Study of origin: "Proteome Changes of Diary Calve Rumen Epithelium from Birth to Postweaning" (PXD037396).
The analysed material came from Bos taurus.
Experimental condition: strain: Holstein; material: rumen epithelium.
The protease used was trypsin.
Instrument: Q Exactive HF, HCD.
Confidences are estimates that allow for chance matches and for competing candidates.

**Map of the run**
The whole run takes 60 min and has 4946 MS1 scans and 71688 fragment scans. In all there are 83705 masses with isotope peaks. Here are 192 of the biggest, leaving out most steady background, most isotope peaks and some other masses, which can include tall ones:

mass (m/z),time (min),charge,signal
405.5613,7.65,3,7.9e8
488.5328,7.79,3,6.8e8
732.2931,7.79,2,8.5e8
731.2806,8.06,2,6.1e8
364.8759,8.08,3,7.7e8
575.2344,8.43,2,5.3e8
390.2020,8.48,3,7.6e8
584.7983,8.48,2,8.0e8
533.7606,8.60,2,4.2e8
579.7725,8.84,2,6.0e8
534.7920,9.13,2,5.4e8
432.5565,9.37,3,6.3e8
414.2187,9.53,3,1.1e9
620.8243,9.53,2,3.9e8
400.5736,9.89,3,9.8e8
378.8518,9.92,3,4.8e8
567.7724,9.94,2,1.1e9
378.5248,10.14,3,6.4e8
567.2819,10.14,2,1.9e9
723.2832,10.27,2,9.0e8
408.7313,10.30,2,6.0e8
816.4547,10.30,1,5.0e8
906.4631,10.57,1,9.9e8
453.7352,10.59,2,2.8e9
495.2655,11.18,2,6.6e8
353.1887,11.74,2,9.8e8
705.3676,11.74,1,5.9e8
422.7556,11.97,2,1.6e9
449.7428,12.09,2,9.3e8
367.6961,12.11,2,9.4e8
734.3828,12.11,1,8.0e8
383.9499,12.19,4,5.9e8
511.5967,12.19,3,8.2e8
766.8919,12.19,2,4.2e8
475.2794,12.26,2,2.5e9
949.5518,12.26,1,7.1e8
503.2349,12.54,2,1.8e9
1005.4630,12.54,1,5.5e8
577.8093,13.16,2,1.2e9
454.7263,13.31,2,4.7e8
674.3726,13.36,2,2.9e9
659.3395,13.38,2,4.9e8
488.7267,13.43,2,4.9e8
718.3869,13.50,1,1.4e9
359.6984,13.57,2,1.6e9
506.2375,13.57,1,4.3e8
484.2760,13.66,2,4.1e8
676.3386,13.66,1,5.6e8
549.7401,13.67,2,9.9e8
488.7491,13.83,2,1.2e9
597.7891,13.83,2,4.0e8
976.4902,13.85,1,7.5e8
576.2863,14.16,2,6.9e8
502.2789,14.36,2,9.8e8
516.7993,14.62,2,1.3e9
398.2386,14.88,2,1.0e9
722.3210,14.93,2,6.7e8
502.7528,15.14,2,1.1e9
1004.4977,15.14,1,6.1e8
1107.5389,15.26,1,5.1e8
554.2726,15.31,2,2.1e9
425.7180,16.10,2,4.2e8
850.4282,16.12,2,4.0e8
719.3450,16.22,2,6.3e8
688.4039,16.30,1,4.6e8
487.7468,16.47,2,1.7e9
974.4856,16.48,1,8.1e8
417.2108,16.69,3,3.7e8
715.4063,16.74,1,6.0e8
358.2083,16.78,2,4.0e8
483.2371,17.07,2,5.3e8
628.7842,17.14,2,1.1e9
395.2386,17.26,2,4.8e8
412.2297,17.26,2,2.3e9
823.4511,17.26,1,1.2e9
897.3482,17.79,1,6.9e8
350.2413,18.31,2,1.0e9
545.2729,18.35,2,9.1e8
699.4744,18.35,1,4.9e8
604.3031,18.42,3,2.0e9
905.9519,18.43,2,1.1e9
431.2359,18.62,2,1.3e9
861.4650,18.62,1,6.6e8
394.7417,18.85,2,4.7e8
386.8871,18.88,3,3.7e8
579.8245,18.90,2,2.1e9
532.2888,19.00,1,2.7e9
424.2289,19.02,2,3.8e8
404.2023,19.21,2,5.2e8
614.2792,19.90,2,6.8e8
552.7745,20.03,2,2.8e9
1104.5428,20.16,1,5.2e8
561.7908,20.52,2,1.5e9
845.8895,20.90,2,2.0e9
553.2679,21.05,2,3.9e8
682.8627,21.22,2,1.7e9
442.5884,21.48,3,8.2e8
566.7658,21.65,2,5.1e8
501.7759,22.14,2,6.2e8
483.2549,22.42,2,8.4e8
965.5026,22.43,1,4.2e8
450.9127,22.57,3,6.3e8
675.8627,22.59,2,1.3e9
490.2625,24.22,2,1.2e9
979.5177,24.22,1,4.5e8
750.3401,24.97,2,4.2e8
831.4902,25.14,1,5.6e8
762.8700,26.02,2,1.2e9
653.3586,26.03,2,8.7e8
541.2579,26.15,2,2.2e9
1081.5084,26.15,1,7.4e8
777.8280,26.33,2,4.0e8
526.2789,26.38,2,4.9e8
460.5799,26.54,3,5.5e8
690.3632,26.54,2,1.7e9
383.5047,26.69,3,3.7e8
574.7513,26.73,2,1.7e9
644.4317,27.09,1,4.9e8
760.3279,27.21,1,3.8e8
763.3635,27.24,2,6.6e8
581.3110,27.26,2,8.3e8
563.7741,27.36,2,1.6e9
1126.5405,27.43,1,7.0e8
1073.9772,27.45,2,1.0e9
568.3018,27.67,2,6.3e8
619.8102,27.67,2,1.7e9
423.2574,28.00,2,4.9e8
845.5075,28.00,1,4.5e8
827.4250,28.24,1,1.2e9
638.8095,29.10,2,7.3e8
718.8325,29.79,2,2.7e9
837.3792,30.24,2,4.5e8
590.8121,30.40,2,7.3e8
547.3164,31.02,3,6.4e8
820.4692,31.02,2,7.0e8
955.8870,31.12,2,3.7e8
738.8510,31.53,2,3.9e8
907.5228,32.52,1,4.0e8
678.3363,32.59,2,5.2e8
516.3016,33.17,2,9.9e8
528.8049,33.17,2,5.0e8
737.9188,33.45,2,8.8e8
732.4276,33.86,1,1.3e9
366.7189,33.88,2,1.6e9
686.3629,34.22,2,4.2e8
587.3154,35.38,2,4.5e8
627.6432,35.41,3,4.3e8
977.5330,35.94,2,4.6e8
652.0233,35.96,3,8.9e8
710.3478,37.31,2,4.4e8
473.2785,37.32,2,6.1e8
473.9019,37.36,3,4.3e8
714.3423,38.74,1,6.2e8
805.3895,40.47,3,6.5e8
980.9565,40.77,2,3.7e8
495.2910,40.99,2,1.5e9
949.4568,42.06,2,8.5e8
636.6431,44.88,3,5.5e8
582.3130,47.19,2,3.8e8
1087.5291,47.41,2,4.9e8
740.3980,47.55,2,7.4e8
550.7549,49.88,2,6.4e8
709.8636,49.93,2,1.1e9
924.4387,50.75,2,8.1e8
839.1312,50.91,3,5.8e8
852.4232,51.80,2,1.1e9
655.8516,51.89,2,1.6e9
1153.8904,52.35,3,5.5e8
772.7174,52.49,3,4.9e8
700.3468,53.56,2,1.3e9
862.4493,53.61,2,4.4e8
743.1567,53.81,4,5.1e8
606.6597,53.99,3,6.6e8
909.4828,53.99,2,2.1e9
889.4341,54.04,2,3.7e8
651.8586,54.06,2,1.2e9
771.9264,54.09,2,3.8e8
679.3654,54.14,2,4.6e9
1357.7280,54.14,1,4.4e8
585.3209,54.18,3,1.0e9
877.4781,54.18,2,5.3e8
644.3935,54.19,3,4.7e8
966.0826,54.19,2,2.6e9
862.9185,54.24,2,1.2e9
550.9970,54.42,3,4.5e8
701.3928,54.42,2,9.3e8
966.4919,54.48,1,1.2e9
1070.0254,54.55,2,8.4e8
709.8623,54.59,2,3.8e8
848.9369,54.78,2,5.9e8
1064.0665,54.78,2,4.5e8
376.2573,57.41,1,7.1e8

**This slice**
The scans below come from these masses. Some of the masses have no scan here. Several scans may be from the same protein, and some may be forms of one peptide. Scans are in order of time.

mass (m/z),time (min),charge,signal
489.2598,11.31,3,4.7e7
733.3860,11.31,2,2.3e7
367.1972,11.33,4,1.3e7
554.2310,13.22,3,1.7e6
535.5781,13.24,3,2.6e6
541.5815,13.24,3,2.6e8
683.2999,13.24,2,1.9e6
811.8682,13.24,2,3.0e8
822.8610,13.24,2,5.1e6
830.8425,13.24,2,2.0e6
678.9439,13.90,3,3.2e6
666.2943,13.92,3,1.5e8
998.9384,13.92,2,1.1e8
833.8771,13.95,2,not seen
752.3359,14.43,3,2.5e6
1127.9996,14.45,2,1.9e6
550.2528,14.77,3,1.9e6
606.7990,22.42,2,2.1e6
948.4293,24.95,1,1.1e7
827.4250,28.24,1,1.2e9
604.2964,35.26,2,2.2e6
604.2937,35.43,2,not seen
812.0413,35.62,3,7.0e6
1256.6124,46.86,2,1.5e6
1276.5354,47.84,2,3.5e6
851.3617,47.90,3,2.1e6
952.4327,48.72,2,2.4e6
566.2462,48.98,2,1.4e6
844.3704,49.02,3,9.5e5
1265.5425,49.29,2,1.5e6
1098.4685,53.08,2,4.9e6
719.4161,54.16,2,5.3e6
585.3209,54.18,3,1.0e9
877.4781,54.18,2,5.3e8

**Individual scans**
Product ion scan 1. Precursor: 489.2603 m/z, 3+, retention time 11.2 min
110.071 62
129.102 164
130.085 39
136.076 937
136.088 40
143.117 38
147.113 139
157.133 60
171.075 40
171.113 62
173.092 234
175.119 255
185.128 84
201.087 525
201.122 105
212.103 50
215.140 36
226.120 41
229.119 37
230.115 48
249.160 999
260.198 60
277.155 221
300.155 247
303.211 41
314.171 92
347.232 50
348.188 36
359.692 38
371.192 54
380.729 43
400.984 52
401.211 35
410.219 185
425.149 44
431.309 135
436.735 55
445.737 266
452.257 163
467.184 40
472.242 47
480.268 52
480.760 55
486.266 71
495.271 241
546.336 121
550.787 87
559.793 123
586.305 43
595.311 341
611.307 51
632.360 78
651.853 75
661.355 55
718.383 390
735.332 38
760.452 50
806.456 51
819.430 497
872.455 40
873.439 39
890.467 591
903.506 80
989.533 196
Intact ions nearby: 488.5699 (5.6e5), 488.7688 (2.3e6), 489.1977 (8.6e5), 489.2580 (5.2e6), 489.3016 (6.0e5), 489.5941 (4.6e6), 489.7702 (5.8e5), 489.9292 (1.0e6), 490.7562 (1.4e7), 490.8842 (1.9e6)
Peptide matches: {"YLAEVATGDDKKR": "very high"}
Source protein: 14-3-3 protein sigma (SFN, Q0VC36)
Assignments: 136.076 (immonium Y), 143.117 (internal VA-28), 157.133 (internal LA-28), 171.113 (internal VA), 173.092 (internal AT), 175.119 (y1), 185.128 (internal LA), 201.087 (internal AE), 201.122 (internal EV-28), 212.103 (internal ATG-18), 229.119 (internal EV), 230.115 (internal ATG), 249.160 (a2), 277.155 (b2), 300.155 (internal AEV), 303.211 (y2), 314.171 (internal LAE), 348.188 (b3), 359.692 (y6(2+)), 371.192 (internal AEVA), 401.211 (y7-18(2+)), 410.219 (y7(2+)), 431.309 (y3), 436.735 (y8-18(2+)), 445.737 (y8(2+)), 486.266 (y9-18(2+)), 495.271 (y9(2+)), 546.336 (y4), 550.787 (y10-18(2+)), 559.793 (y10(2+)), 586.305 (y11-18(2+)), 595.311 (y11(2+)), 651.853 (y12(2+)), 661.355 (y5), 718.383 (y6), 819.430 (y7), 872.455 (y8-18), 873.439 (y8-17), 890.467 (y8), 989.533 (y9)

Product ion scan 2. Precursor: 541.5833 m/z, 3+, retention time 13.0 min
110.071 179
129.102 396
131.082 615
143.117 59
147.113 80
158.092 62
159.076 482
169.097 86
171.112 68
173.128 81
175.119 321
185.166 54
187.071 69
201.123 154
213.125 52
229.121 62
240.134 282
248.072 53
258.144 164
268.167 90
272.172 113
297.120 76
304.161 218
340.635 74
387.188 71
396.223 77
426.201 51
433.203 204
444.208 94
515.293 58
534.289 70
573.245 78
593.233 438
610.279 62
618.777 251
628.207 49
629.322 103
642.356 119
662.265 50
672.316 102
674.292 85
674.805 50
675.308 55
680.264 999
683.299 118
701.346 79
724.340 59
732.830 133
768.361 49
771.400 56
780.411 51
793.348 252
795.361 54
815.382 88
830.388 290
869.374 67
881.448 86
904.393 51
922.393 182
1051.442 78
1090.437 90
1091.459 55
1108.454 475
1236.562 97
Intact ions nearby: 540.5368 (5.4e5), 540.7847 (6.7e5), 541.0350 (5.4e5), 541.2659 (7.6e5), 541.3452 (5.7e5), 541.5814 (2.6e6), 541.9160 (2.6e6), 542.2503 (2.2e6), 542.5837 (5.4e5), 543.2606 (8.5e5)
Peptide matches: {"SAVEKGEELSC(cam)EER": "very high"}
Source protein: 14-3-3 protein sigma (SFN, Q0VC36)
Assignments: 131.082 (a2), 143.117 (internal AV-28), 158.092 (y1-17), 159.076 (b2), 171.112 (internal AV), 173.128 (internal LS-28), 175.119 (y1), 187.071 (internal GE), 201.123 (internal LS), 240.134 (b3-18), 258.144 (b3), 297.120 (y4(2+)), 304.161 (y2), 340.635 (y5(2+)), 387.188 (b4), 433.203 (y3), 444.208 (internal EKGE), 593.233 (y4), 618.777 (y10(2+)), 674.292 (y11-18(2+)), 680.264 (y5), 683.299 (y11(2+)), 701.346 (b7), 732.830 (y12(2+)), 768.361 (y13(2+)), 793.348 (y6), 830.388 (b8), 922.393 (y7), 1051.442 (y8), 1090.437 (y9-18), 1108.454 (y9), 1236.562 (y10)

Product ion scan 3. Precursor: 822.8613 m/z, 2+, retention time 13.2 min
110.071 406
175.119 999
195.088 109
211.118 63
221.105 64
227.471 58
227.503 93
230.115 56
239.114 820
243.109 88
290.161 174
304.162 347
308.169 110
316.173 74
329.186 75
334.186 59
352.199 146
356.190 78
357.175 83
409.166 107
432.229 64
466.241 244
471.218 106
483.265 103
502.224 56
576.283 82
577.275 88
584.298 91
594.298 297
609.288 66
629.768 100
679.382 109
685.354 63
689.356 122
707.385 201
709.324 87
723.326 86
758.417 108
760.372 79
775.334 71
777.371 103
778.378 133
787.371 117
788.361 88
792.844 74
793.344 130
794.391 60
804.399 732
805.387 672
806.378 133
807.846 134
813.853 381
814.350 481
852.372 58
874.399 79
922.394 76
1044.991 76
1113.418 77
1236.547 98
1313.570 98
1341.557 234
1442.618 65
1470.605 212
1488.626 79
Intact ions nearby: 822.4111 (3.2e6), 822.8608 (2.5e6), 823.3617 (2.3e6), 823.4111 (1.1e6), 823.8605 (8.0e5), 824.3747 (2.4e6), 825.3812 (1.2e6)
Peptide matches: {"SAVEKGEELSC(cam)EER with a sodium ion in place of a proton (+21.982 Da); the site is not settled": "low"}
Source protein: 14-3-3 protein sigma (SFN, Q0VC36), if the peptide is right
Assignments: 175.119 (y1), 304.162 (y2), 409.166 (b4), 576.283 (b6-18), 723.326 (b7), 775.334 (y6-18), 793.344 (y6), 813.853 (precursor-18(2+)), 814.350 (precursor-17(2+)), 852.372 (b8), 922.394 (y7), 1236.547 (y10), 1313.570 (a12), 1341.557 (b12), 1470.605 (b13)

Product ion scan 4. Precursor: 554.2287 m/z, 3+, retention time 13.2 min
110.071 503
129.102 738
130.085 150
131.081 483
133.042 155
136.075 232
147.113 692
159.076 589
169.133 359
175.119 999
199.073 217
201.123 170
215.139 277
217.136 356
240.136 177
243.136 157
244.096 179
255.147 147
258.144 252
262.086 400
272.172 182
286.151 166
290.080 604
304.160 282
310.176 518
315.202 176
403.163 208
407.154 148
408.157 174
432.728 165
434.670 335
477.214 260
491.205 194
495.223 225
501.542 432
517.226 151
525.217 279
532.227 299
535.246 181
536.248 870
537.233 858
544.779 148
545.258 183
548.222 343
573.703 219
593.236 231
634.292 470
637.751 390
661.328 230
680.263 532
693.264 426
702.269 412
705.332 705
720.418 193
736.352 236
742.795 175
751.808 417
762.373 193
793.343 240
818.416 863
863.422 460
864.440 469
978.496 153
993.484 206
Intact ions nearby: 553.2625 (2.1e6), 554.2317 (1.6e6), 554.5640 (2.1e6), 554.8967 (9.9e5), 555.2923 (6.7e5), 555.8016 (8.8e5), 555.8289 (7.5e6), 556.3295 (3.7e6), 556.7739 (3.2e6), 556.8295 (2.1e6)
Relative to scan 2, the neutral mass is about 37.94 Da heavier. The peaks in common include that scan's b2, b3, y1, y2, y4, y5 and y6. Shifted by that mass, divided by the ion's charge: that scan's y10(2+) to 637.751, y11(2+) to 702.269, y12(2+) to 751.808.
Peptide matches: {"SAVEKGEELSC(cam)EER and a calcium ion in place of two protons (+37.947 Da), position not fixed by the fragments": "high"}
Source protein: 14-3-3 protein sigma (SFN, Q0VC36)
Assignments: 131.081 (a2), 133.042 (immonium C(cam)), 159.076 (b2), 175.119 (y1), 240.136 (b3-18), 258.144 (b3), 286.151 (y2-18), 304.160 (y2), 434.670 (b8(2+)), 491.205 (b9(2+)), 501.542 (y12(3+)), 525.217 (y13(3+)), 548.222 (precursor-18(3+)), 573.703 (y9(2+)), 593.236 (y4), 637.751 (y10(2+)), 680.263 (y5), 693.264 (y11-18(2+)), 702.269 (y11(2+)), 742.795 (y12-18(2+)), 751.808 (y12(2+)), 793.343 (y6)

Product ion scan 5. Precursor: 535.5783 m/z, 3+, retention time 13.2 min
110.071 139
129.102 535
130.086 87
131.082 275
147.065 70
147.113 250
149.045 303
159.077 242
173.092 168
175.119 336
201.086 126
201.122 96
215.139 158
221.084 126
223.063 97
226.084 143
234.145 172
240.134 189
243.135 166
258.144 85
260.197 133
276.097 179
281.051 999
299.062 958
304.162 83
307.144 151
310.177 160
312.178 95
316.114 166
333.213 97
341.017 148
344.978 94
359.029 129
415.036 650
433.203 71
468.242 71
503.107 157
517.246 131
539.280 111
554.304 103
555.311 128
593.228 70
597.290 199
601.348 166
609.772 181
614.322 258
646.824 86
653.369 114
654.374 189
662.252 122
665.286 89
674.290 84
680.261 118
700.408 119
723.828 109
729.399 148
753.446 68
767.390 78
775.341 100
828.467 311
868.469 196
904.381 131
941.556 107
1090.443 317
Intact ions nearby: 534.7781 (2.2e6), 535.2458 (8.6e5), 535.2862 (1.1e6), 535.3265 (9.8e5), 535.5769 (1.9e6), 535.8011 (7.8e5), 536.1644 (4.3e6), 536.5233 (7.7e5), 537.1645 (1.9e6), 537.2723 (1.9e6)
Peptide matches: unidentified

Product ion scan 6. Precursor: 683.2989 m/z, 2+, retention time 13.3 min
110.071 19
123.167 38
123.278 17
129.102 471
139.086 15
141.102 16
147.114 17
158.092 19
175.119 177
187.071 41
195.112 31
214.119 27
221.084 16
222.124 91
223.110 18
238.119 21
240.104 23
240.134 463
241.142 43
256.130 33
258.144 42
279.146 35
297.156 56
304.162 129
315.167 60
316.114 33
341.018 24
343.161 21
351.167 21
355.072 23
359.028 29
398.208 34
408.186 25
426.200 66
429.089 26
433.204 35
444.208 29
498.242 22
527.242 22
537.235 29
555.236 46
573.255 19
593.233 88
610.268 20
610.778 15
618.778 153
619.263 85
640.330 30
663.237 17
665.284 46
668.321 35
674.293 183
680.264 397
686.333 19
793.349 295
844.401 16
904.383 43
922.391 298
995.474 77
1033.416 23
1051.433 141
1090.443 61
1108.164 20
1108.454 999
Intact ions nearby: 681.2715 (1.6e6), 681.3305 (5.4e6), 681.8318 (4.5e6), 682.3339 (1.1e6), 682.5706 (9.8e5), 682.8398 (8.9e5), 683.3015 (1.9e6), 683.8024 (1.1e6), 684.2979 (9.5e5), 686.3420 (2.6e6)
Compared with scan 2, the neutral mass is about 257.14 Da lighter. The two peak together, so the shorter may have broken off the longer in the ion source. Recurring here: scan 2's y3, y4, y5, y6, y7, y8, y9 and y10(2+). Moved by the same mass: that scan's b7 to 444.208 (b4 here), b8 to 573.255 (b5 here).
Peptide matches: {"EKGEELSC(cam)EER": "very high"}
Source protein: 14-3-3 protein sigma (SFN, Q0VC36)
Assignments: 158.092 (y1-17), 175.119 (y1), 187.071 (internal GE), 240.134 (b2-18), 258.144 (b2), 297.156 (b3-18), 304.162 (y2), 315.167 (b3), 316.114 (internal GEE), 426.200 (b4-18), 433.204 (y3), 444.208 (b4), 555.236 (b5-18), 573.255 (b5), 593.233 (y4), 610.268 (y10-17(2+)), 618.778 (y10(2+)), 663.237 (y5-17), 668.321 (b6-18), 674.293 (precursor-18(2+)), 680.264 (y5), 686.333 (b6), 793.349 (y6), 904.383 (y7-18), 922.391 (y7), 1033.416 (y8-18), 1051.433 (y8), 1090.443 (y9-18), 1108.454 (y9)

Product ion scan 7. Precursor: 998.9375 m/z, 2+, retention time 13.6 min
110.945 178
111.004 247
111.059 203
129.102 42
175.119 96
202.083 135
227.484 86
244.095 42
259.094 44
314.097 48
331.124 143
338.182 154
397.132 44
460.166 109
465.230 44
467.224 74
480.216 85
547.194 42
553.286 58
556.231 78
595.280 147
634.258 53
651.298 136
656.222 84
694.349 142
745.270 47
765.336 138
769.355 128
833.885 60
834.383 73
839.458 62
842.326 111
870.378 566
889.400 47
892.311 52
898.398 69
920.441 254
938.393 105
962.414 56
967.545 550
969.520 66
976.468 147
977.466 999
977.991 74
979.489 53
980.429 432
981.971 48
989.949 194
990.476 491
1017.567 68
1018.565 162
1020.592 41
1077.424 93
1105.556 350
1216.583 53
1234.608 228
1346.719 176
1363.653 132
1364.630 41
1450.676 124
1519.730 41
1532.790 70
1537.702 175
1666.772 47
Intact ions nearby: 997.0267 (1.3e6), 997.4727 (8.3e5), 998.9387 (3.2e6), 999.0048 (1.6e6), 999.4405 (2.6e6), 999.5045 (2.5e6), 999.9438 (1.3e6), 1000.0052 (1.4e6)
Peptide matches: {"SNEESSEEKGPEVQEYR": "very high"}
Source protein: 14-3-3 protein sigma (SFN, Q0VC36)
Assignments: 175.119 (y1), 202.083 (b2), 259.094 (internal EE), 314.097 (b3-17), 331.124 (b3), 338.182 (y2), 460.166 (b4), 467.224 (y3), 547.194 (b5), 553.286 (y9(2+)), 595.280 (y4), 694.349 (y5), 745.270 (b7-18), 769.355 (y13(2+)), 833.885 (y14(2+)), 834.383 (y14(2+) iso1), 889.400 (y15-18(2+)), 892.311 (b8), 898.398 (y15(2+)), 920.441 (y7), 977.466 (y8), 989.949 (precursor-18(2+)), 1077.424 (b10), 1105.556 (y9), 1216.583 (y10-18), 1234.608 (y10), 1363.653 (y11), 1450.676 (y12), 1537.702 (y13), 1666.772 (y14)

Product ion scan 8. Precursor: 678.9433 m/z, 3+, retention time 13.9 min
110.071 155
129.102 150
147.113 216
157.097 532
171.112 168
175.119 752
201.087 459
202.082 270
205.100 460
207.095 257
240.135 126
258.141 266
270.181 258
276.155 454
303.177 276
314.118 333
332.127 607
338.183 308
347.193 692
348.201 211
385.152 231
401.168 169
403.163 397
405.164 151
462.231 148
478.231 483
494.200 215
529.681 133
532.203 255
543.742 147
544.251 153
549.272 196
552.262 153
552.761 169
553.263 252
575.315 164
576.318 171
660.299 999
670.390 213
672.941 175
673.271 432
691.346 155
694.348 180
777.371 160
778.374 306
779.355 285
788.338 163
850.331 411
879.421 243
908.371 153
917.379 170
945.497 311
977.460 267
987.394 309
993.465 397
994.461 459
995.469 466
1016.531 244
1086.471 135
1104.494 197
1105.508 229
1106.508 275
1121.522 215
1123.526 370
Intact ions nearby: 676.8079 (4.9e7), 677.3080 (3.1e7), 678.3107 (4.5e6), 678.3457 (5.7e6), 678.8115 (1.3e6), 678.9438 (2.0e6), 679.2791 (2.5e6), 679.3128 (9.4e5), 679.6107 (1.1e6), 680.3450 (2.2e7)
Peptide matches: {"SNEESSEEKGPEVQEYR with a calcium ion in place of two protons (+37.947 Da) (unlocalised)": "low"}
Source protein: 14-3-3 protein sigma (SFN, Q0VC36), if the peptide is right
Assignments: 175.119 (y1), 202.082 (b2), 338.183 (y2), 529.681 (b9(2+)), 672.941 (precursor-18(3+)), 673.271 (precursor-17(3+)), 694.348 (y5), 788.338 (y13(2+)), 908.371 (y15-18(2+)), 917.379 (y15(2+)), 977.460 (y8)

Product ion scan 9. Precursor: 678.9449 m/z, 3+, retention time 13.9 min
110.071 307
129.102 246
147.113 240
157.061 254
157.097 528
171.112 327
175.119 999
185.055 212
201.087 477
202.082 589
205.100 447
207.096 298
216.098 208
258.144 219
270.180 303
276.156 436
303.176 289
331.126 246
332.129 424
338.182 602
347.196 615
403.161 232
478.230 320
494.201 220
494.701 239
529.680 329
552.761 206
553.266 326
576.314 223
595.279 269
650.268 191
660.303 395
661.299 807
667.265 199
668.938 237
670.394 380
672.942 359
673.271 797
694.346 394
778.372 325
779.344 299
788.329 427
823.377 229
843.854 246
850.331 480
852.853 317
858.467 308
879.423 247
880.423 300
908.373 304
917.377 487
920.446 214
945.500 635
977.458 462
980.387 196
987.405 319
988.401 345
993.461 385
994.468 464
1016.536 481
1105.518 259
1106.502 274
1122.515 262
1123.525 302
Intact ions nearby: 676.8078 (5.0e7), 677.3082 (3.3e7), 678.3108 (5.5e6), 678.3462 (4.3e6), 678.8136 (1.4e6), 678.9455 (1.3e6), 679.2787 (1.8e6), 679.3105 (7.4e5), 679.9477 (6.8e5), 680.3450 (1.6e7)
Compared with scan 7, this peptide measures about 37.95 Da heavier. Shared peaks include that scan's b2, b3, y1, y2, y4, y5, y7 and y8. Moved by the same mass, divided by the ion's charge: that scan's y13(2+) to 788.329, y14(2+) to 852.853, y15(2+) to 917.377.
Peptide matches: {"SNEESSEEKGPEVQEYR with a calcium ion in place of two protons (+37.947 Da) (unlocalised)": "high"}
Source protein: 14-3-3 protein sigma (SFN, Q0VC36)
Assignments: 175.119 (y1), 185.055 (b2-17), 202.082 (b2), 331.126 (b3), 338.182 (y2), 529.680 (b9(2+)), 595.279 (y4), 672.942 (precursor-18(3+)), 673.271 (precursor-17(3+)), 694.346 (y5), 788.329 (y13(2+)), 843.854 (y14-18(2+)), 852.853 (y14(2+)), 908.373 (y15-18(2+)), 917.377 (y15(2+)), 920.446 (y7), 977.458 (y8)

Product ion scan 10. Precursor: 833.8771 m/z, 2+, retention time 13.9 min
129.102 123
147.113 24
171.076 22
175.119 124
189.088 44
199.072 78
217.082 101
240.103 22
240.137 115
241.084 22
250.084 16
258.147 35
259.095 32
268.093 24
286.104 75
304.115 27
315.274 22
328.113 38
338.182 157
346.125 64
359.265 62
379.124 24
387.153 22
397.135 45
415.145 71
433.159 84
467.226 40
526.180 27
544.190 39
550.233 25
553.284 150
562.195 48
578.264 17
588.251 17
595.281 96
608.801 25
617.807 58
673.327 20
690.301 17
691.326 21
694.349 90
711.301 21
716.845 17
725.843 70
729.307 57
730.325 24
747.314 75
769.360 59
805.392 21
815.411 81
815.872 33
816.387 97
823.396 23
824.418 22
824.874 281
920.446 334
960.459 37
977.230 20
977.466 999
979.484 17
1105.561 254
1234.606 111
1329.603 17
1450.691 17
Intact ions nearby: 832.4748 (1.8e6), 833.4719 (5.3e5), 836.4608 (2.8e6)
Against scan 7, this peptide measures about 330.12 Da lighter. The peaks in common include that scan's y5, y7, y8, y9, y9(2+), y10, y12 and y13(2+). Shifted by that mass: that scan's b8 to 562.195 (b5 here), b10 to 747.314 (b7 here).
Peptide matches: {"ESSEEKGPEVQEYR": "very high"}
Source protein: 14-3-3 protein sigma (SFN, Q0VC36)
Assignments: 175.119 (y1), 189.088 (a2), 199.072 (b2-18), 217.082 (b2), 258.147 (internal EK), 286.104 (b3-18), 304.115 (b3), 328.113 (internal SEE-18), 338.182 (y2), 346.125 (internal SEE), 415.145 (b4-18), 433.159 (b4), 467.226 (y3), 544.190 (b5-18), 553.284 (y9(2+)), 562.195 (b5), 578.264 (y4-17), 595.281 (y4), 608.801 (y10-18(2+)), 617.807 (y10(2+)), 673.327 (y11-18(2+)), 690.301 (b6), 694.349 (y5), 716.845 (y12-18(2+)), 725.843 (y12(2+)), 729.307 (b7-18), 747.314 (b7), 769.360 (y13(2+)), 805.392 (y6-18), 823.396 (y6), 824.874 (precursor-18(2+)), 920.446 (y7), 977.466 (y8), 1105.561 (y9), 1234.606 (y10), 1450.691 (y12)

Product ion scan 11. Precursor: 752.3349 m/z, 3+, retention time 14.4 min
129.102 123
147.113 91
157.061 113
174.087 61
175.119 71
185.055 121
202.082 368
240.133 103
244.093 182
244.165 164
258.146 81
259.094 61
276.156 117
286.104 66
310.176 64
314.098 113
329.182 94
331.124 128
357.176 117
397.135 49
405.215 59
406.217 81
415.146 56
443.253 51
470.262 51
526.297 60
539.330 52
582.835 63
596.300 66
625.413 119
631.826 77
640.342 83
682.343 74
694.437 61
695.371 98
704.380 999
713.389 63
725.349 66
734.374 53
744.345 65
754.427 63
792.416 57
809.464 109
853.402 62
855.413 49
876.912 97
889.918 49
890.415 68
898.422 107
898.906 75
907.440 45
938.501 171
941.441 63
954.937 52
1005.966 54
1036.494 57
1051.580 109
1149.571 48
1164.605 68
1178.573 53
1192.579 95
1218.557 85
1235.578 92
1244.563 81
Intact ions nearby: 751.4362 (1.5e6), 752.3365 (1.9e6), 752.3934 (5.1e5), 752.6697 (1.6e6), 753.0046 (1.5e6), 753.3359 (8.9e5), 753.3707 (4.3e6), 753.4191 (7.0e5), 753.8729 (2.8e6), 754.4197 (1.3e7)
Against scan 7, the neutral mass is about 258.12 Da heavier. Shared peaks include scan 7's b2 and b3. Moved by the same mass: scan 7's y2 to 596.300 (y4 here), y3 to 725.349 (y5 here), y4 to 853.402 (y6 here), y7 to 1178.573 (y9 here), y8 to 1235.578 (y10 here).
Peptide matches: {"SNEESSEEKGPEVQEYR(cit)EK": "high"}
Source protein: 14-3-3 protein sigma (SFN, Q0VC36)
Assignments: 129.102 (y1-18), 147.113 (y1), 174.087 (a2), 185.055 (b2-17), 202.082 (b2), 258.146 (y2-18), 276.156 (y2), 314.098 (b3-17), 331.124 (b3), 357.176 (internal EVQ), 596.300 (y4), 682.343 (y11(2+)), 725.349 (y5), 853.402 (y6), 889.918 (y15-17(2+)), 890.415 (y15-17(2+) iso1), 898.422 (y15(2+)), 1178.573 (y9), 1218.557 (y10-17), 1235.578 (y10)

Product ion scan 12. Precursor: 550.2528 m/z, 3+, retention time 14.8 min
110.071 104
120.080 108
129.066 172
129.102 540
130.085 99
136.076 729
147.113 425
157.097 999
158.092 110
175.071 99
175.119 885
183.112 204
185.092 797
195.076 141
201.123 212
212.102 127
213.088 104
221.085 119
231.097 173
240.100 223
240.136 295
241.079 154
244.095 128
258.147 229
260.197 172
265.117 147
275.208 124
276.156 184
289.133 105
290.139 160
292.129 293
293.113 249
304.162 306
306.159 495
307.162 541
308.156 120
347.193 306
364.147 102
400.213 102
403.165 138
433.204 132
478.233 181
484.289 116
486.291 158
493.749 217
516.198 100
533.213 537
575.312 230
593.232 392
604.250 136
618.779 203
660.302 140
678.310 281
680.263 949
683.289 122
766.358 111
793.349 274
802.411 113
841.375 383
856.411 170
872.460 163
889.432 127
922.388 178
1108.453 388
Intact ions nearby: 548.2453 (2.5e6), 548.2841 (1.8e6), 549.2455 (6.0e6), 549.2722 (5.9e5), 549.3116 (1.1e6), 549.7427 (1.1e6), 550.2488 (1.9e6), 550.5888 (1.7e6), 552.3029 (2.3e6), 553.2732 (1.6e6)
Compared with scan 2, this peptide measures about 26.01 Da heavier. Recurring here: that scan's y3, y4, y5, y6, y7, y9, y10(2+) and y11(2+). Moved by the same mass: that scan's b8 to 856.411.
Peptide matches: {"(+26)-SAVEKGEELSC(cam)EER": "high"}
Source protein: 14-3-3 protein sigma (SFN, Q0VC36)
Assignments: 157.097 (a2), 158.092 (y1-17), 175.119 (y1), 185.092 (b2), 304.162 (y2), 433.204 (y3), 593.232 (y4), 618.779 (y10(2+)), 680.263 (y5), 683.289 (y11(2+)), 793.349 (y6), 856.411 (b8), 922.388 (y7), 1108.453 (y9)

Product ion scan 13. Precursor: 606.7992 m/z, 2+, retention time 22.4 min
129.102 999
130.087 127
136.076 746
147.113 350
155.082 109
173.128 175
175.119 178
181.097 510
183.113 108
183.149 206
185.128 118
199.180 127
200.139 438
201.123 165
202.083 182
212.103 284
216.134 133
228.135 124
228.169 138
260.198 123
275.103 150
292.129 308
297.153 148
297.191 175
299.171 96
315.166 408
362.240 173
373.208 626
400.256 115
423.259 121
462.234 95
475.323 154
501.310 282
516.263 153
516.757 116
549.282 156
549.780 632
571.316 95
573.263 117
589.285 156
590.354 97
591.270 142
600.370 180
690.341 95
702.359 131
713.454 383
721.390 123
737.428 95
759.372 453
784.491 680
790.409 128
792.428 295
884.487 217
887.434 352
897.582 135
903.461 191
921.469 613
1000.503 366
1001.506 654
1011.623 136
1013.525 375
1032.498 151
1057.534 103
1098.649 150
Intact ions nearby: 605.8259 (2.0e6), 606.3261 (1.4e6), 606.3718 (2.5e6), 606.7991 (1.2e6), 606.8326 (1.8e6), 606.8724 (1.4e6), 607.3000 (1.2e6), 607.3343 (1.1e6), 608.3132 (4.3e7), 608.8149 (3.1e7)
Peptide matches: {"YQEAMDISKK": "very high"}
Source protein: 14-3-3 protein sigma (SFN, Q0VC36)
Assignments: 129.102 (y1-18), 130.087 (y1-17), 136.076 (immonium Y), 147.113 (y1), 275.103 (b2-17), 292.129 (b2), 362.240 (y3), 475.323 (y4), 516.263 (y9-18(2+)), 516.757 (y9-17(2+)), 590.354 (y5), 721.390 (y6), 792.428 (y7), 903.461 (y8-18), 921.469 (y8), 1032.498 (y9-17)

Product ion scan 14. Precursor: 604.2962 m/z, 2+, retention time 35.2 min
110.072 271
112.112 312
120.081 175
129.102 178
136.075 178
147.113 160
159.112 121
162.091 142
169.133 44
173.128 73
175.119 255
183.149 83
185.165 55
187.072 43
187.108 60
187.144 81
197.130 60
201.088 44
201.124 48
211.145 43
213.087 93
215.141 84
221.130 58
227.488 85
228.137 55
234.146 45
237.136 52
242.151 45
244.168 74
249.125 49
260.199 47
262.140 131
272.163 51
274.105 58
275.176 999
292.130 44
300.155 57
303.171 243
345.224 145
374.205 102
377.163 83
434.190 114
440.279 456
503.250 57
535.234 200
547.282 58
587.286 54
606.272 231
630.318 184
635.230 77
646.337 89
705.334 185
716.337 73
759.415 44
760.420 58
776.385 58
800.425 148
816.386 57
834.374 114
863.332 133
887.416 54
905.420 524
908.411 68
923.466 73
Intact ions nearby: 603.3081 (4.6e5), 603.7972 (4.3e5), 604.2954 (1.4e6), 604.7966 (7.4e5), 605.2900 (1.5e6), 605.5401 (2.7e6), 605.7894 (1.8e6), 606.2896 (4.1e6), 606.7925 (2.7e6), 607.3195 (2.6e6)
Peptide matches: {"(+26)-YLAEVATGDDK": "moderate"}
Source protein: 14-3-3 protein sigma (SFN, Q0VC36), if the peptide is right
Assignments: 129.102 (y1-18), 136.075 (immonium Y), 147.113 (y1), 162.091 (a1), 201.088 (internal AE), 262.140 (y2), 272.163 (internal VAT), 274.105 (internal TGD), 275.176 (a2), 300.155 (internal AEV), 303.171 (b2), 374.205 (b3), 377.163 (y3), 434.190 (y4), 503.250 (b4), 535.234 (y5), 606.272 (y6), 705.334 (y7), 816.386 (y8-18), 834.374 (y8), 887.416 (y9-18), 905.420 (y9)

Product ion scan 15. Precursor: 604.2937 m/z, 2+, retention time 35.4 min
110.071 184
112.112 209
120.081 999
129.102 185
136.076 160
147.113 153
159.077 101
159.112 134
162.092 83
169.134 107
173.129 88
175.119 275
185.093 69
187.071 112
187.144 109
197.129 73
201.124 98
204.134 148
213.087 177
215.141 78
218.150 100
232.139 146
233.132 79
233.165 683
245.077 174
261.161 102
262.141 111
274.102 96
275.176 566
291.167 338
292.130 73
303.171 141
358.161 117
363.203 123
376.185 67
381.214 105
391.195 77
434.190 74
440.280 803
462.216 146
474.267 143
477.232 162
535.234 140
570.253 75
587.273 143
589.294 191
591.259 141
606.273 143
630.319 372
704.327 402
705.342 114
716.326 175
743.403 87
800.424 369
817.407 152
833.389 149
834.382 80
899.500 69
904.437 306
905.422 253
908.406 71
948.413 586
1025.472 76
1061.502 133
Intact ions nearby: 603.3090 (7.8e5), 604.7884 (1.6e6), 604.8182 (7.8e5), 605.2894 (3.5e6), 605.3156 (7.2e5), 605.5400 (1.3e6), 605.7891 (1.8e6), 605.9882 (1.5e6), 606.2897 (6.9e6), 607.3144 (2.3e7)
Peptide matches: {"(+26)-YLAEVATGDDK": "moderate"}
Source protein: 14-3-3 protein sigma (SFN, Q0VC36), if the peptide is right
Assignments: 129.102 (y1-18), 136.076 (immonium Y), 147.113 (y1), 162.092 (a1), 262.141 (y2), 275.176 (a2), 303.171 (b2), 434.190 (y4), 535.234 (y5), 606.273 (y6), 705.342 (y7), 834.382 (y8), 905.422 (y9)

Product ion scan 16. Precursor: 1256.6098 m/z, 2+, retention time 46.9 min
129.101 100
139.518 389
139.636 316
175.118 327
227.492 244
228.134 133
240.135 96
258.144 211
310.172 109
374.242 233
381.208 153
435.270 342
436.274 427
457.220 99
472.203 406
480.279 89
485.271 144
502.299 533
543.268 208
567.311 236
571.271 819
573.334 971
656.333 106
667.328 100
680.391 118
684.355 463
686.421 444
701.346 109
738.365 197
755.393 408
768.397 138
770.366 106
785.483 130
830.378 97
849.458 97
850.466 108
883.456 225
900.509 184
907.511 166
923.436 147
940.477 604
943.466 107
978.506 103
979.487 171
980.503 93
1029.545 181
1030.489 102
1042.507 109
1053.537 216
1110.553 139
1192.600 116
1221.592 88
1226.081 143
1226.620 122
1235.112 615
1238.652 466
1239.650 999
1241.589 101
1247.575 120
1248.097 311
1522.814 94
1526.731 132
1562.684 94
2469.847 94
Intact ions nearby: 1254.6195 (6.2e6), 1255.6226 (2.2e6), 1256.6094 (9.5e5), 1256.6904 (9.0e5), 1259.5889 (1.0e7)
Relative to scan 2, this peptide measures about 889.48 Da heavier. Recurring here: that scan's b3, b7 and b8.
Peptide matches: {"SAVEKGEELSC(cam)EERN(deam)LLSVAYK": "moderate", "SAVEKGEELSC(cam)EERNLLSVAYK via the M+1 peak": "very low"}
Source protein: 14-3-3 protein sigma (SFN, Q0VC36)
Assignments, assuming the first: 129.101 (y1-18), 240.135 (b3-18), 258.144 (b3), 310.172 (y2), 381.208 (y3), 480.279 (y4), 567.311 (y5), 680.391 (y6), 701.346 (b7), 830.378 (b8), 943.466 (b9), 1030.489 (b10), 1247.575 (precursor-18(2+)), 1248.097 (precursor-17(2+))

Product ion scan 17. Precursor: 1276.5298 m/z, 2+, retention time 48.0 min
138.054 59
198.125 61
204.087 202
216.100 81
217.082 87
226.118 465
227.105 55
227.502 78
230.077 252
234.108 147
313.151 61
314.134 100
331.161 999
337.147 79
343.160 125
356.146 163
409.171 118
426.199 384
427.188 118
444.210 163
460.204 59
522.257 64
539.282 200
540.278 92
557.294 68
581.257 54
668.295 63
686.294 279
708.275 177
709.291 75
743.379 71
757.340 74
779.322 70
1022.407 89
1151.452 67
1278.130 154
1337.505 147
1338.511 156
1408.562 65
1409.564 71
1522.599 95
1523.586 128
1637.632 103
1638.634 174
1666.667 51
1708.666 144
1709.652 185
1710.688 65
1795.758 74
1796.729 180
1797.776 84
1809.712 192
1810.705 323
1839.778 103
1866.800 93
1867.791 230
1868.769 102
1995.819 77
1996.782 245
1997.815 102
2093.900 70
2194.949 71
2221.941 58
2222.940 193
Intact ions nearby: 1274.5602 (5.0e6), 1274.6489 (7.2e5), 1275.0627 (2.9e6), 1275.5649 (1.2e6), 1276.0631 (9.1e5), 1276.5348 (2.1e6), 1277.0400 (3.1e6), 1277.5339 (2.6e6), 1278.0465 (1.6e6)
Peptide matches: {"DNLTLWTADNAGEEGGEAPEEPQS, carrying a sodium ion in place of a proton (+21.982 Da) at an undetermined site": "high"}
Source protein: 14-3-3 protein sigma (SFN, Q0VC36)
Assignments: 198.125 (internal PQ-28), 216.100 (y2-18), 217.082 (y2-17), 226.118 (internal PQ), 227.105 (internal PE), 230.077 (b2), 234.108 (y2), 313.151 (y3-18), 314.134 (y3-17), 331.161 (y3), 343.160 (b3), 356.146 (internal PEE), 426.199 (b4-18), 427.188 (b4-17), 444.210 (b4), 460.204 (y4), 539.282 (b5-18), 557.294 (b5), 581.257 (internal PEEPQ), 668.295 (y6-18), 686.294 (y6), 743.379 (b6), 757.340 (y7), 1022.407 (y10), 1151.452 (y11), 1337.505 (y13), 1338.511 (y13 iso1), 1408.562 (y14), 1409.564 (y14 iso1), 1522.599 (y15), 1637.632 (y16), 1638.634 (y16 iso1), 1708.666 (y17), 1795.758 (b17), 1809.712 (y18), 1810.705 (y18 iso1), 1866.800 (b18), 1995.819 (y19), 2221.941 (b21)

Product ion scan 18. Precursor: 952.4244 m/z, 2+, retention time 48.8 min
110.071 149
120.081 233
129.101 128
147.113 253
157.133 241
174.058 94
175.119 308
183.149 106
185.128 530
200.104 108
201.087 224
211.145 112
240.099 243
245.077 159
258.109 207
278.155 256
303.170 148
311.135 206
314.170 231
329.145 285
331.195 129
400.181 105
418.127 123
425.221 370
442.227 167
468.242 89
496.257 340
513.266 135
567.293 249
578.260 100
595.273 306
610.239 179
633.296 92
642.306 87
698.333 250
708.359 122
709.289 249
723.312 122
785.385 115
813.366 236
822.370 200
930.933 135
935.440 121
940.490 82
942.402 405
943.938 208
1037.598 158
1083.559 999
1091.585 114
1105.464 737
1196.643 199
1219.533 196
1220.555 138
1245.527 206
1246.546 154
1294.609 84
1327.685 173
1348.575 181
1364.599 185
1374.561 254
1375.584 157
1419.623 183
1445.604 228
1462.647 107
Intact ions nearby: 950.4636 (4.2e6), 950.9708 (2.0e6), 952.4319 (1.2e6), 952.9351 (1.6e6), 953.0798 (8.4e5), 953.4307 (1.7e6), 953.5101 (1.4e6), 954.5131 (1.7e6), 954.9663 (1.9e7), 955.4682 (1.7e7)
Peptide matches: {"LAEQAER(cit)YEDMAAFMK": "high"}
Source protein: 14-3-3 protein sigma (SFN, Q0VC36)
Assignments: 120.081 (immonium F), 129.101 (y1-18), 147.113 (y1), 157.133 (a2), 185.128 (b2), 200.104 (internal QA), 201.087 (internal AE), 240.099 (internal EQ-18), 245.077 (internal ED), 258.109 (internal EQ), 278.155 (y2), 311.135 (internal AEQ-18), 314.170 (b3), 329.145 (internal AEQ), 400.181 (internal AEQA), 425.221 (y3), 442.227 (b4), 496.257 (y4), 513.266 (b5), 567.293 (y5), 642.306 (b6), 698.333 (y6), 723.312 (y12-17(2+)), 813.366 (y7), 942.402 (y8), 1105.464 (y9), 1245.527 (y10-17), 1374.561 (y11-17), 1445.604 (y12-17)

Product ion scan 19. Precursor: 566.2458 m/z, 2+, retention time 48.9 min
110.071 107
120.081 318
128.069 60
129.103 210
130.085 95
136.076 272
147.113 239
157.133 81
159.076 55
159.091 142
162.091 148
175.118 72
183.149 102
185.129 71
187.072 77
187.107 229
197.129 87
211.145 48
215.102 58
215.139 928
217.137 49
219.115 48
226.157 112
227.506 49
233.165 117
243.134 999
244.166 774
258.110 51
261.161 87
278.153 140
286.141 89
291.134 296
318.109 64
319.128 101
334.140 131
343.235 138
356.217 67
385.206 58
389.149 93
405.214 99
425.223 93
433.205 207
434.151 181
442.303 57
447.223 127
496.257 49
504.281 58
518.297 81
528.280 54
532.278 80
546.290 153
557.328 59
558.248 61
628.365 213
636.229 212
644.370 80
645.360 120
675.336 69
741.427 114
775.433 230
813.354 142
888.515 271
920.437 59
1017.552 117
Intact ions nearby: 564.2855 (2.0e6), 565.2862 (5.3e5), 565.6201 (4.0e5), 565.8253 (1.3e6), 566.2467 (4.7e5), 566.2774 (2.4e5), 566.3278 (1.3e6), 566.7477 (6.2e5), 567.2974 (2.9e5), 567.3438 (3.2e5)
Relative to scan 18, this peptide measures about 772.36 Da lighter. The peaks in common include that scan's y1, y2, y3, y4 and y7.
Peptide matches: {"(+26)-YEDMAAFMK": "high"}
Source protein: 14-3-3 protein sigma (SFN, Q0VC36)
Assignments: 120.081 (immonium F), 129.103 (y1-18), 130.085 (y1-17), 136.076 (immonium Y), 147.113 (y1), 162.091 (a1), 278.153 (y2), 291.134 (a2), 318.109 (internal DMA), 319.128 (b2), 389.149 (internal DMAA), 425.223 (y3), 434.151 (b3), 496.257 (y4), 636.229 (b5), 813.354 (y7)

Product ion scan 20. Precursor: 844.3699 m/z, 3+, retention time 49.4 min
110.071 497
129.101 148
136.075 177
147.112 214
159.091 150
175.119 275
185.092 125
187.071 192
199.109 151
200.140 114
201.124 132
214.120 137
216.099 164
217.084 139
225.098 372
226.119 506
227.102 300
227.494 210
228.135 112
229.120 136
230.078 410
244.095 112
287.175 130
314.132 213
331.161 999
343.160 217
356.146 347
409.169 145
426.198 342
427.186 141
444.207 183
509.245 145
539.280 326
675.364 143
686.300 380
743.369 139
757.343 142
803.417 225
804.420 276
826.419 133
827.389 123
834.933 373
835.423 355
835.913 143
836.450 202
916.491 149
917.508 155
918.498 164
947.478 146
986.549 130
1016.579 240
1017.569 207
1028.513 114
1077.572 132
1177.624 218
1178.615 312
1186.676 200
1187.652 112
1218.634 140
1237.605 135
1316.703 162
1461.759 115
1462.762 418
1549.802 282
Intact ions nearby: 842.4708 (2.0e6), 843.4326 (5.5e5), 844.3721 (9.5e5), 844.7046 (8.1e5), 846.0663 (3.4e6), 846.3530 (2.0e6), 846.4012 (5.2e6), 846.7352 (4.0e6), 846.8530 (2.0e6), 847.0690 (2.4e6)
Peptide matches: {"DNLTLWTADNAGEEGGEAPEEPQS via the M+1 peak": "high"}
Source protein: 14-3-3 protein sigma (SFN, Q0VC36)
Assignments: 159.091 (immonium W), 216.099 (y2-18), 217.084 (y2-17), 230.078 (b2), 244.095 (internal EGG), 314.132 (y3-17), 331.161 (y3), 343.160 (b3), 356.146 (internal PEE), 426.198 (b4-18), 427.186 (b4-17), 444.207 (b4), 539.280 (b5-18), 686.300 (y6), 743.369 (b6), 757.343 (y7), 826.419 (b7-18), 827.389 (b7-17)

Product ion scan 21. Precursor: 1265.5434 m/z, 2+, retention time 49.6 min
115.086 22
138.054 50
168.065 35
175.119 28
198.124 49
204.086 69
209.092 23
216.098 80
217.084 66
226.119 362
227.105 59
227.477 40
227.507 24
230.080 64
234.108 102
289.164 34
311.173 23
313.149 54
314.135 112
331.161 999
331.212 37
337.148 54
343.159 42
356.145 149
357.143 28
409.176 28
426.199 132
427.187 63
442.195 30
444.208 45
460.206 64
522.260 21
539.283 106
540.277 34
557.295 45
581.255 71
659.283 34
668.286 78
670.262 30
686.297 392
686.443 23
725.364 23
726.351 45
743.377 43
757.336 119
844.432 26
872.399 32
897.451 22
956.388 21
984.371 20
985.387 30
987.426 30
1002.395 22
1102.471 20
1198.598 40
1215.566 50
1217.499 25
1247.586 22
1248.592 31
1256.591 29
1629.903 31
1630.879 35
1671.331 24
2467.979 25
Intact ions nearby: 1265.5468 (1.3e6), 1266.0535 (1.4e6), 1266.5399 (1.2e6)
Relative to scan 17, the neutral mass is about 21.97 Da lighter. Recurring here: that scan's b4, b5, b6, y2, y3, y4, y6 and y7.
Peptide matches: {"DNLTLWTADNAGEEGGEAPEEPQS": "very high"}
Source protein: 14-3-3 protein sigma (SFN, Q0VC36)
Assignments: 198.124 (internal PQ-28), 209.092 (internal PE-18), 216.098 (y2-18), 217.084 (y2-17), 226.119 (internal PQ), 227.105 (internal PE), 230.080 (b2), 234.108 (y2), 313.149 (y3-18), 314.135 (y3-17), 331.161 (y3), 343.159 (b3), 356.145 (internal PEE), 426.199 (b4-18), 427.187 (b4-17), 442.195 (y4-18), 444.208 (b4), 460.206 (y4), 539.283 (b5-18), 540.277 (b5-17), 557.295 (b5), 581.255 (internal PEEPQ), 668.286 (y6-18), 686.297 (y6), 725.364 (b6-18), 726.351 (b6-17), 743.377 (b6), 757.336 (y7), 844.432 (b7), 897.451 (b8-18), 1215.566 (b11)

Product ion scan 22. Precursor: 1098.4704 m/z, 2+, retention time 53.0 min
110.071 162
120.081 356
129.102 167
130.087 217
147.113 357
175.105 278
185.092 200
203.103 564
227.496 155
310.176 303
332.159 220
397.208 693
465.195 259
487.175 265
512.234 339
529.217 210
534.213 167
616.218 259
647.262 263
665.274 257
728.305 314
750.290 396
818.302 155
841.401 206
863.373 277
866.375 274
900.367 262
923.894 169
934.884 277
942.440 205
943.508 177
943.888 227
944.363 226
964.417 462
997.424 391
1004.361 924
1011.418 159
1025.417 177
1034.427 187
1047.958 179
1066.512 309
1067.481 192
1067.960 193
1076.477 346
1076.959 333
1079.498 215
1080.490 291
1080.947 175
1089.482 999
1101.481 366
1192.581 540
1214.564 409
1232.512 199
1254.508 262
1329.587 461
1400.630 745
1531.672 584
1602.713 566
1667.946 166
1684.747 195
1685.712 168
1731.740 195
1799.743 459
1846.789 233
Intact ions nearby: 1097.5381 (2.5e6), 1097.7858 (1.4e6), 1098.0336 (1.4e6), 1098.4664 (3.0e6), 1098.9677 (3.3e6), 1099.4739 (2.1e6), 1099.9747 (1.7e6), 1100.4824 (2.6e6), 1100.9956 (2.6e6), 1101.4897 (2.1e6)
Peptide matches: none found

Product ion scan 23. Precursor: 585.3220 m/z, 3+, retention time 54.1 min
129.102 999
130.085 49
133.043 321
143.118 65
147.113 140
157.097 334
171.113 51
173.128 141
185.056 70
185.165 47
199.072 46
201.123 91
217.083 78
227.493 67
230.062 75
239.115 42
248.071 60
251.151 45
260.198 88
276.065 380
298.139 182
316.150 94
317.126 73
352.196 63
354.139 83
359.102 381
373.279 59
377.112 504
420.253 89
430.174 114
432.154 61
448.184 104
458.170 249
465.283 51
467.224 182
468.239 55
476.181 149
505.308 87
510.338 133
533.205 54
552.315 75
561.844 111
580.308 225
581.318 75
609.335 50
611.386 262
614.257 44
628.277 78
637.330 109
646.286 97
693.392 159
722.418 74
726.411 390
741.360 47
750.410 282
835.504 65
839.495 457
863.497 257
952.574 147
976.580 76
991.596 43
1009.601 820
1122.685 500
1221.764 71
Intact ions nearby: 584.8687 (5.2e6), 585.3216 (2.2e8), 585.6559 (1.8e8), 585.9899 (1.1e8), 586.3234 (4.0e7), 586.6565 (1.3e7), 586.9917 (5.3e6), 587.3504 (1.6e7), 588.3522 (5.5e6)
Peptide matches: {"GVC(cam)DTVLGLLDTHLIK": "very high"}
Source protein: 14-3-3 protein sigma (SFN, Q0VC36)
Assignments: 129.102 (a2), 130.085 (y1-17), 133.043 (immonium C(cam)), 143.118 (internal LG-28), 147.113 (y1), 157.097 (b2), 171.113 (internal LG), 173.128 (internal TV-28), 199.072 (internal DT-18), 201.123 (internal TV), 217.083 (internal DT), 239.115 (internal TH), 248.071 (internal C(cam)D-28), 251.151 (internal HL), 260.198 (y2), 276.065 (internal C(cam)D), 298.139 (internal DTV-18), 316.150 (internal DTV), 317.126 (b3), 352.196 (internal THL), 354.139 (internal DTH), 359.102 (internal C(cam)DT-18), 373.279 (y3), 377.112 (internal C(cam)DT), 420.253 (y7(2+)), 432.154 (b4), 465.283 (internal THLI), 467.224 (internal LDTH), 476.181 (internal VC(cam)DT), 505.308 (y9(2+)), 510.338 (y4), 533.205 (b5), 561.844 (y10(2+)), 611.386 (y5), 614.257 (b6-18), 726.411 (y6), 839.495 (y7), 952.574 (y8), 991.596 (y9-18), 1009.601 (y9), 1122.685 (y10), 1221.764 (y11)

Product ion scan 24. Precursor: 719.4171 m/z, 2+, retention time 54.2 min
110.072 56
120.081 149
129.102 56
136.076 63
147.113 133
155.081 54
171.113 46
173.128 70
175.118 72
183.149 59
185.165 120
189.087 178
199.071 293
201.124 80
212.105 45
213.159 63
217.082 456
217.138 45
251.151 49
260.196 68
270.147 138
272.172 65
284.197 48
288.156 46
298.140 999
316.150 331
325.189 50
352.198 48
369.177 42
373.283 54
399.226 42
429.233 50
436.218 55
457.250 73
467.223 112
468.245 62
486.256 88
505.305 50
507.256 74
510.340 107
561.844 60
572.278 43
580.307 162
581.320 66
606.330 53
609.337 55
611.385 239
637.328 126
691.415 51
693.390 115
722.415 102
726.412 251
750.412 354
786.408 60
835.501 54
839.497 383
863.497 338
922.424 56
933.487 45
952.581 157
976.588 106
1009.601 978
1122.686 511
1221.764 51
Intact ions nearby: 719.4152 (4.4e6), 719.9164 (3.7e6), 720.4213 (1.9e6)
Compared with scan 23, the neutral mass is about 316.12 Da lighter. The two peak together, so the shorter may have broken off the longer in the ion source. Recurring here: scan 23's y6, y7, y8, y9, y9(2+), y10, y10(2+) and y11. Moved by the same mass: that scan's b5 to 217.082 (b2 here).
Peptide matches: {"DTVLGLLDTHLIK": "very high"}
Source protein: 14-3-3 protein sigma (SFN, Q0VC36)
Assignments: 110.072 (immonium H), 129.102 (y1-18), 147.113 (y1), 171.113 (internal LG), 173.128 (internal TV-28), 185.165 (internal VL-28), 189.087 (a2), 199.071 (b2-18), 201.124 (internal TV), 213.159 (internal VL), 217.082 (b2), 251.151 (internal HL), 260.196 (y2), 284.197 (internal LGL), 288.156 (a3), 298.140 (b3-18), 316.150 (b3), 352.198 (internal THL), 373.283 (y3), 399.226 (internal GLLD), 429.233 (b4), 467.223 (internal LDTH), 468.245 (b5-18), 486.256 (b5), 505.305 (y9(2+)), 510.340 (y4), 561.844 (y10(2+)), 611.385 (y5), 726.412 (y6), 839.497 (y7), 952.581 (y8), 1009.601 (y9), 1122.686 (y10), 1221.764 (y11)

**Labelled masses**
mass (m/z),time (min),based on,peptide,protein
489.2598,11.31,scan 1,YLAEVATGDDKKR,SFN
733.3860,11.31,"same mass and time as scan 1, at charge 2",YLAEVATGDDKKR,SFN
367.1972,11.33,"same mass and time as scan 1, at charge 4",YLAEVATGDDKKR,SFN
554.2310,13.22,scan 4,SAVEKGEELSC(cam)EER with a calcium ion in place of two protons (+37.947 Da) (unlocalised),SFN
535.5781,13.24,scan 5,not assigned,-
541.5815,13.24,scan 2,SAVEKGEELSC(cam)EER,SFN
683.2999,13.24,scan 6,EKGEELSC(cam)EER,SFN
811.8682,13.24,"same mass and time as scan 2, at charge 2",SAVEKGEELSC(cam)EER,SFN
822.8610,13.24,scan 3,SAVEKGEELSC(cam)EER with a sodium ion in place of a proton (+21.982 Da) (unlocalised) (only a guess),"SFN, if the peptide is right"
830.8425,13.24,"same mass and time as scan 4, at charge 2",SAVEKGEELSC(cam)EER with a calcium ion in place of two protons (+37.947 Da); the site is not settled,SFN
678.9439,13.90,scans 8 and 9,SNEESSEEKGPEVQEYR + a calcium ion in place of two protons (+37.947 Da) (site open),SFN
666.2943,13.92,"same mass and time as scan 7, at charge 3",SNEESSEEKGPEVQEYR,SFN
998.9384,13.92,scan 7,SNEESSEEKGPEVQEYR,SFN
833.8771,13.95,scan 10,ESSEEKGPEVQEYR,SFN
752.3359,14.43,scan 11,SNEESSEEKGPEVQEYR(cit)EK,SFN
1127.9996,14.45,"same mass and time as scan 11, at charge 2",SNEESSEEKGPEVQEYR(cit)EK,SFN
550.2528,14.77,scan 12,(+26)-SAVEKGEELSC(cam)EER,SFN
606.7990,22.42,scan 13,YQEAMDISKK,SFN
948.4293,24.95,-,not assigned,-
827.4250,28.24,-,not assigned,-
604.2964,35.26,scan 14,(+26)-YLAEVATGDDK (uncertain),"SFN, if the peptide is right"
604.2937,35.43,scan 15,(+26)-YLAEVATGDDK (uncertain),"SFN, if the peptide is right"
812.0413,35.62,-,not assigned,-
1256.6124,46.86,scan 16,SAVEKGEELSC(cam)EERN(deam)LLSVAYK (uncertain),SFN
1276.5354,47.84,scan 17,"DNLTLWTADNAGEEGGEAPEEPQS and a sodium ion in place of a proton (+21.982 Da), position not fixed by the fragments",SFN
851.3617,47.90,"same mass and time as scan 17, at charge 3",DNLTLWTADNAGEEGGEAPEEPQS with a sodium ion in place of a proton (+21.982 Da) (unlocalised),SFN
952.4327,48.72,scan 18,LAEQAER(cit)YEDMAAFMK,SFN
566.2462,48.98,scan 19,(+26)-YEDMAAFMK,SFN
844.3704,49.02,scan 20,DNLTLWTADNAGEEGGEAPEEPQS via the M+1 peak,SFN
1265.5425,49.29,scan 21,DNLTLWTADNAGEEGGEAPEEPQS,SFN
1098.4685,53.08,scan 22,not assigned,-
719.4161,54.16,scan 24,DTVLGLLDTHLIK,SFN
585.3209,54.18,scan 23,GVC(cam)DTVLGLLDTHLIK,SFN
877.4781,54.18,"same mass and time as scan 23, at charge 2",GVC(cam)DTVLGLLDTHLIK,SFN

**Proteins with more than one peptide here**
- Scans 1, 2, 4, 6, 7, 9, 10, 11, 12, 13, 16, 17, 18, 19, 20, 21, 23 and 24: 13 peptides of 14-3-3 protein sigma (SFN, Q0VC36). These scans cover residues 12-49, 69-87, 94-109, 130-142, 151-160 and 225-248 of its 248 residues. Scans 3, 8, 14 and 15 may belong here too.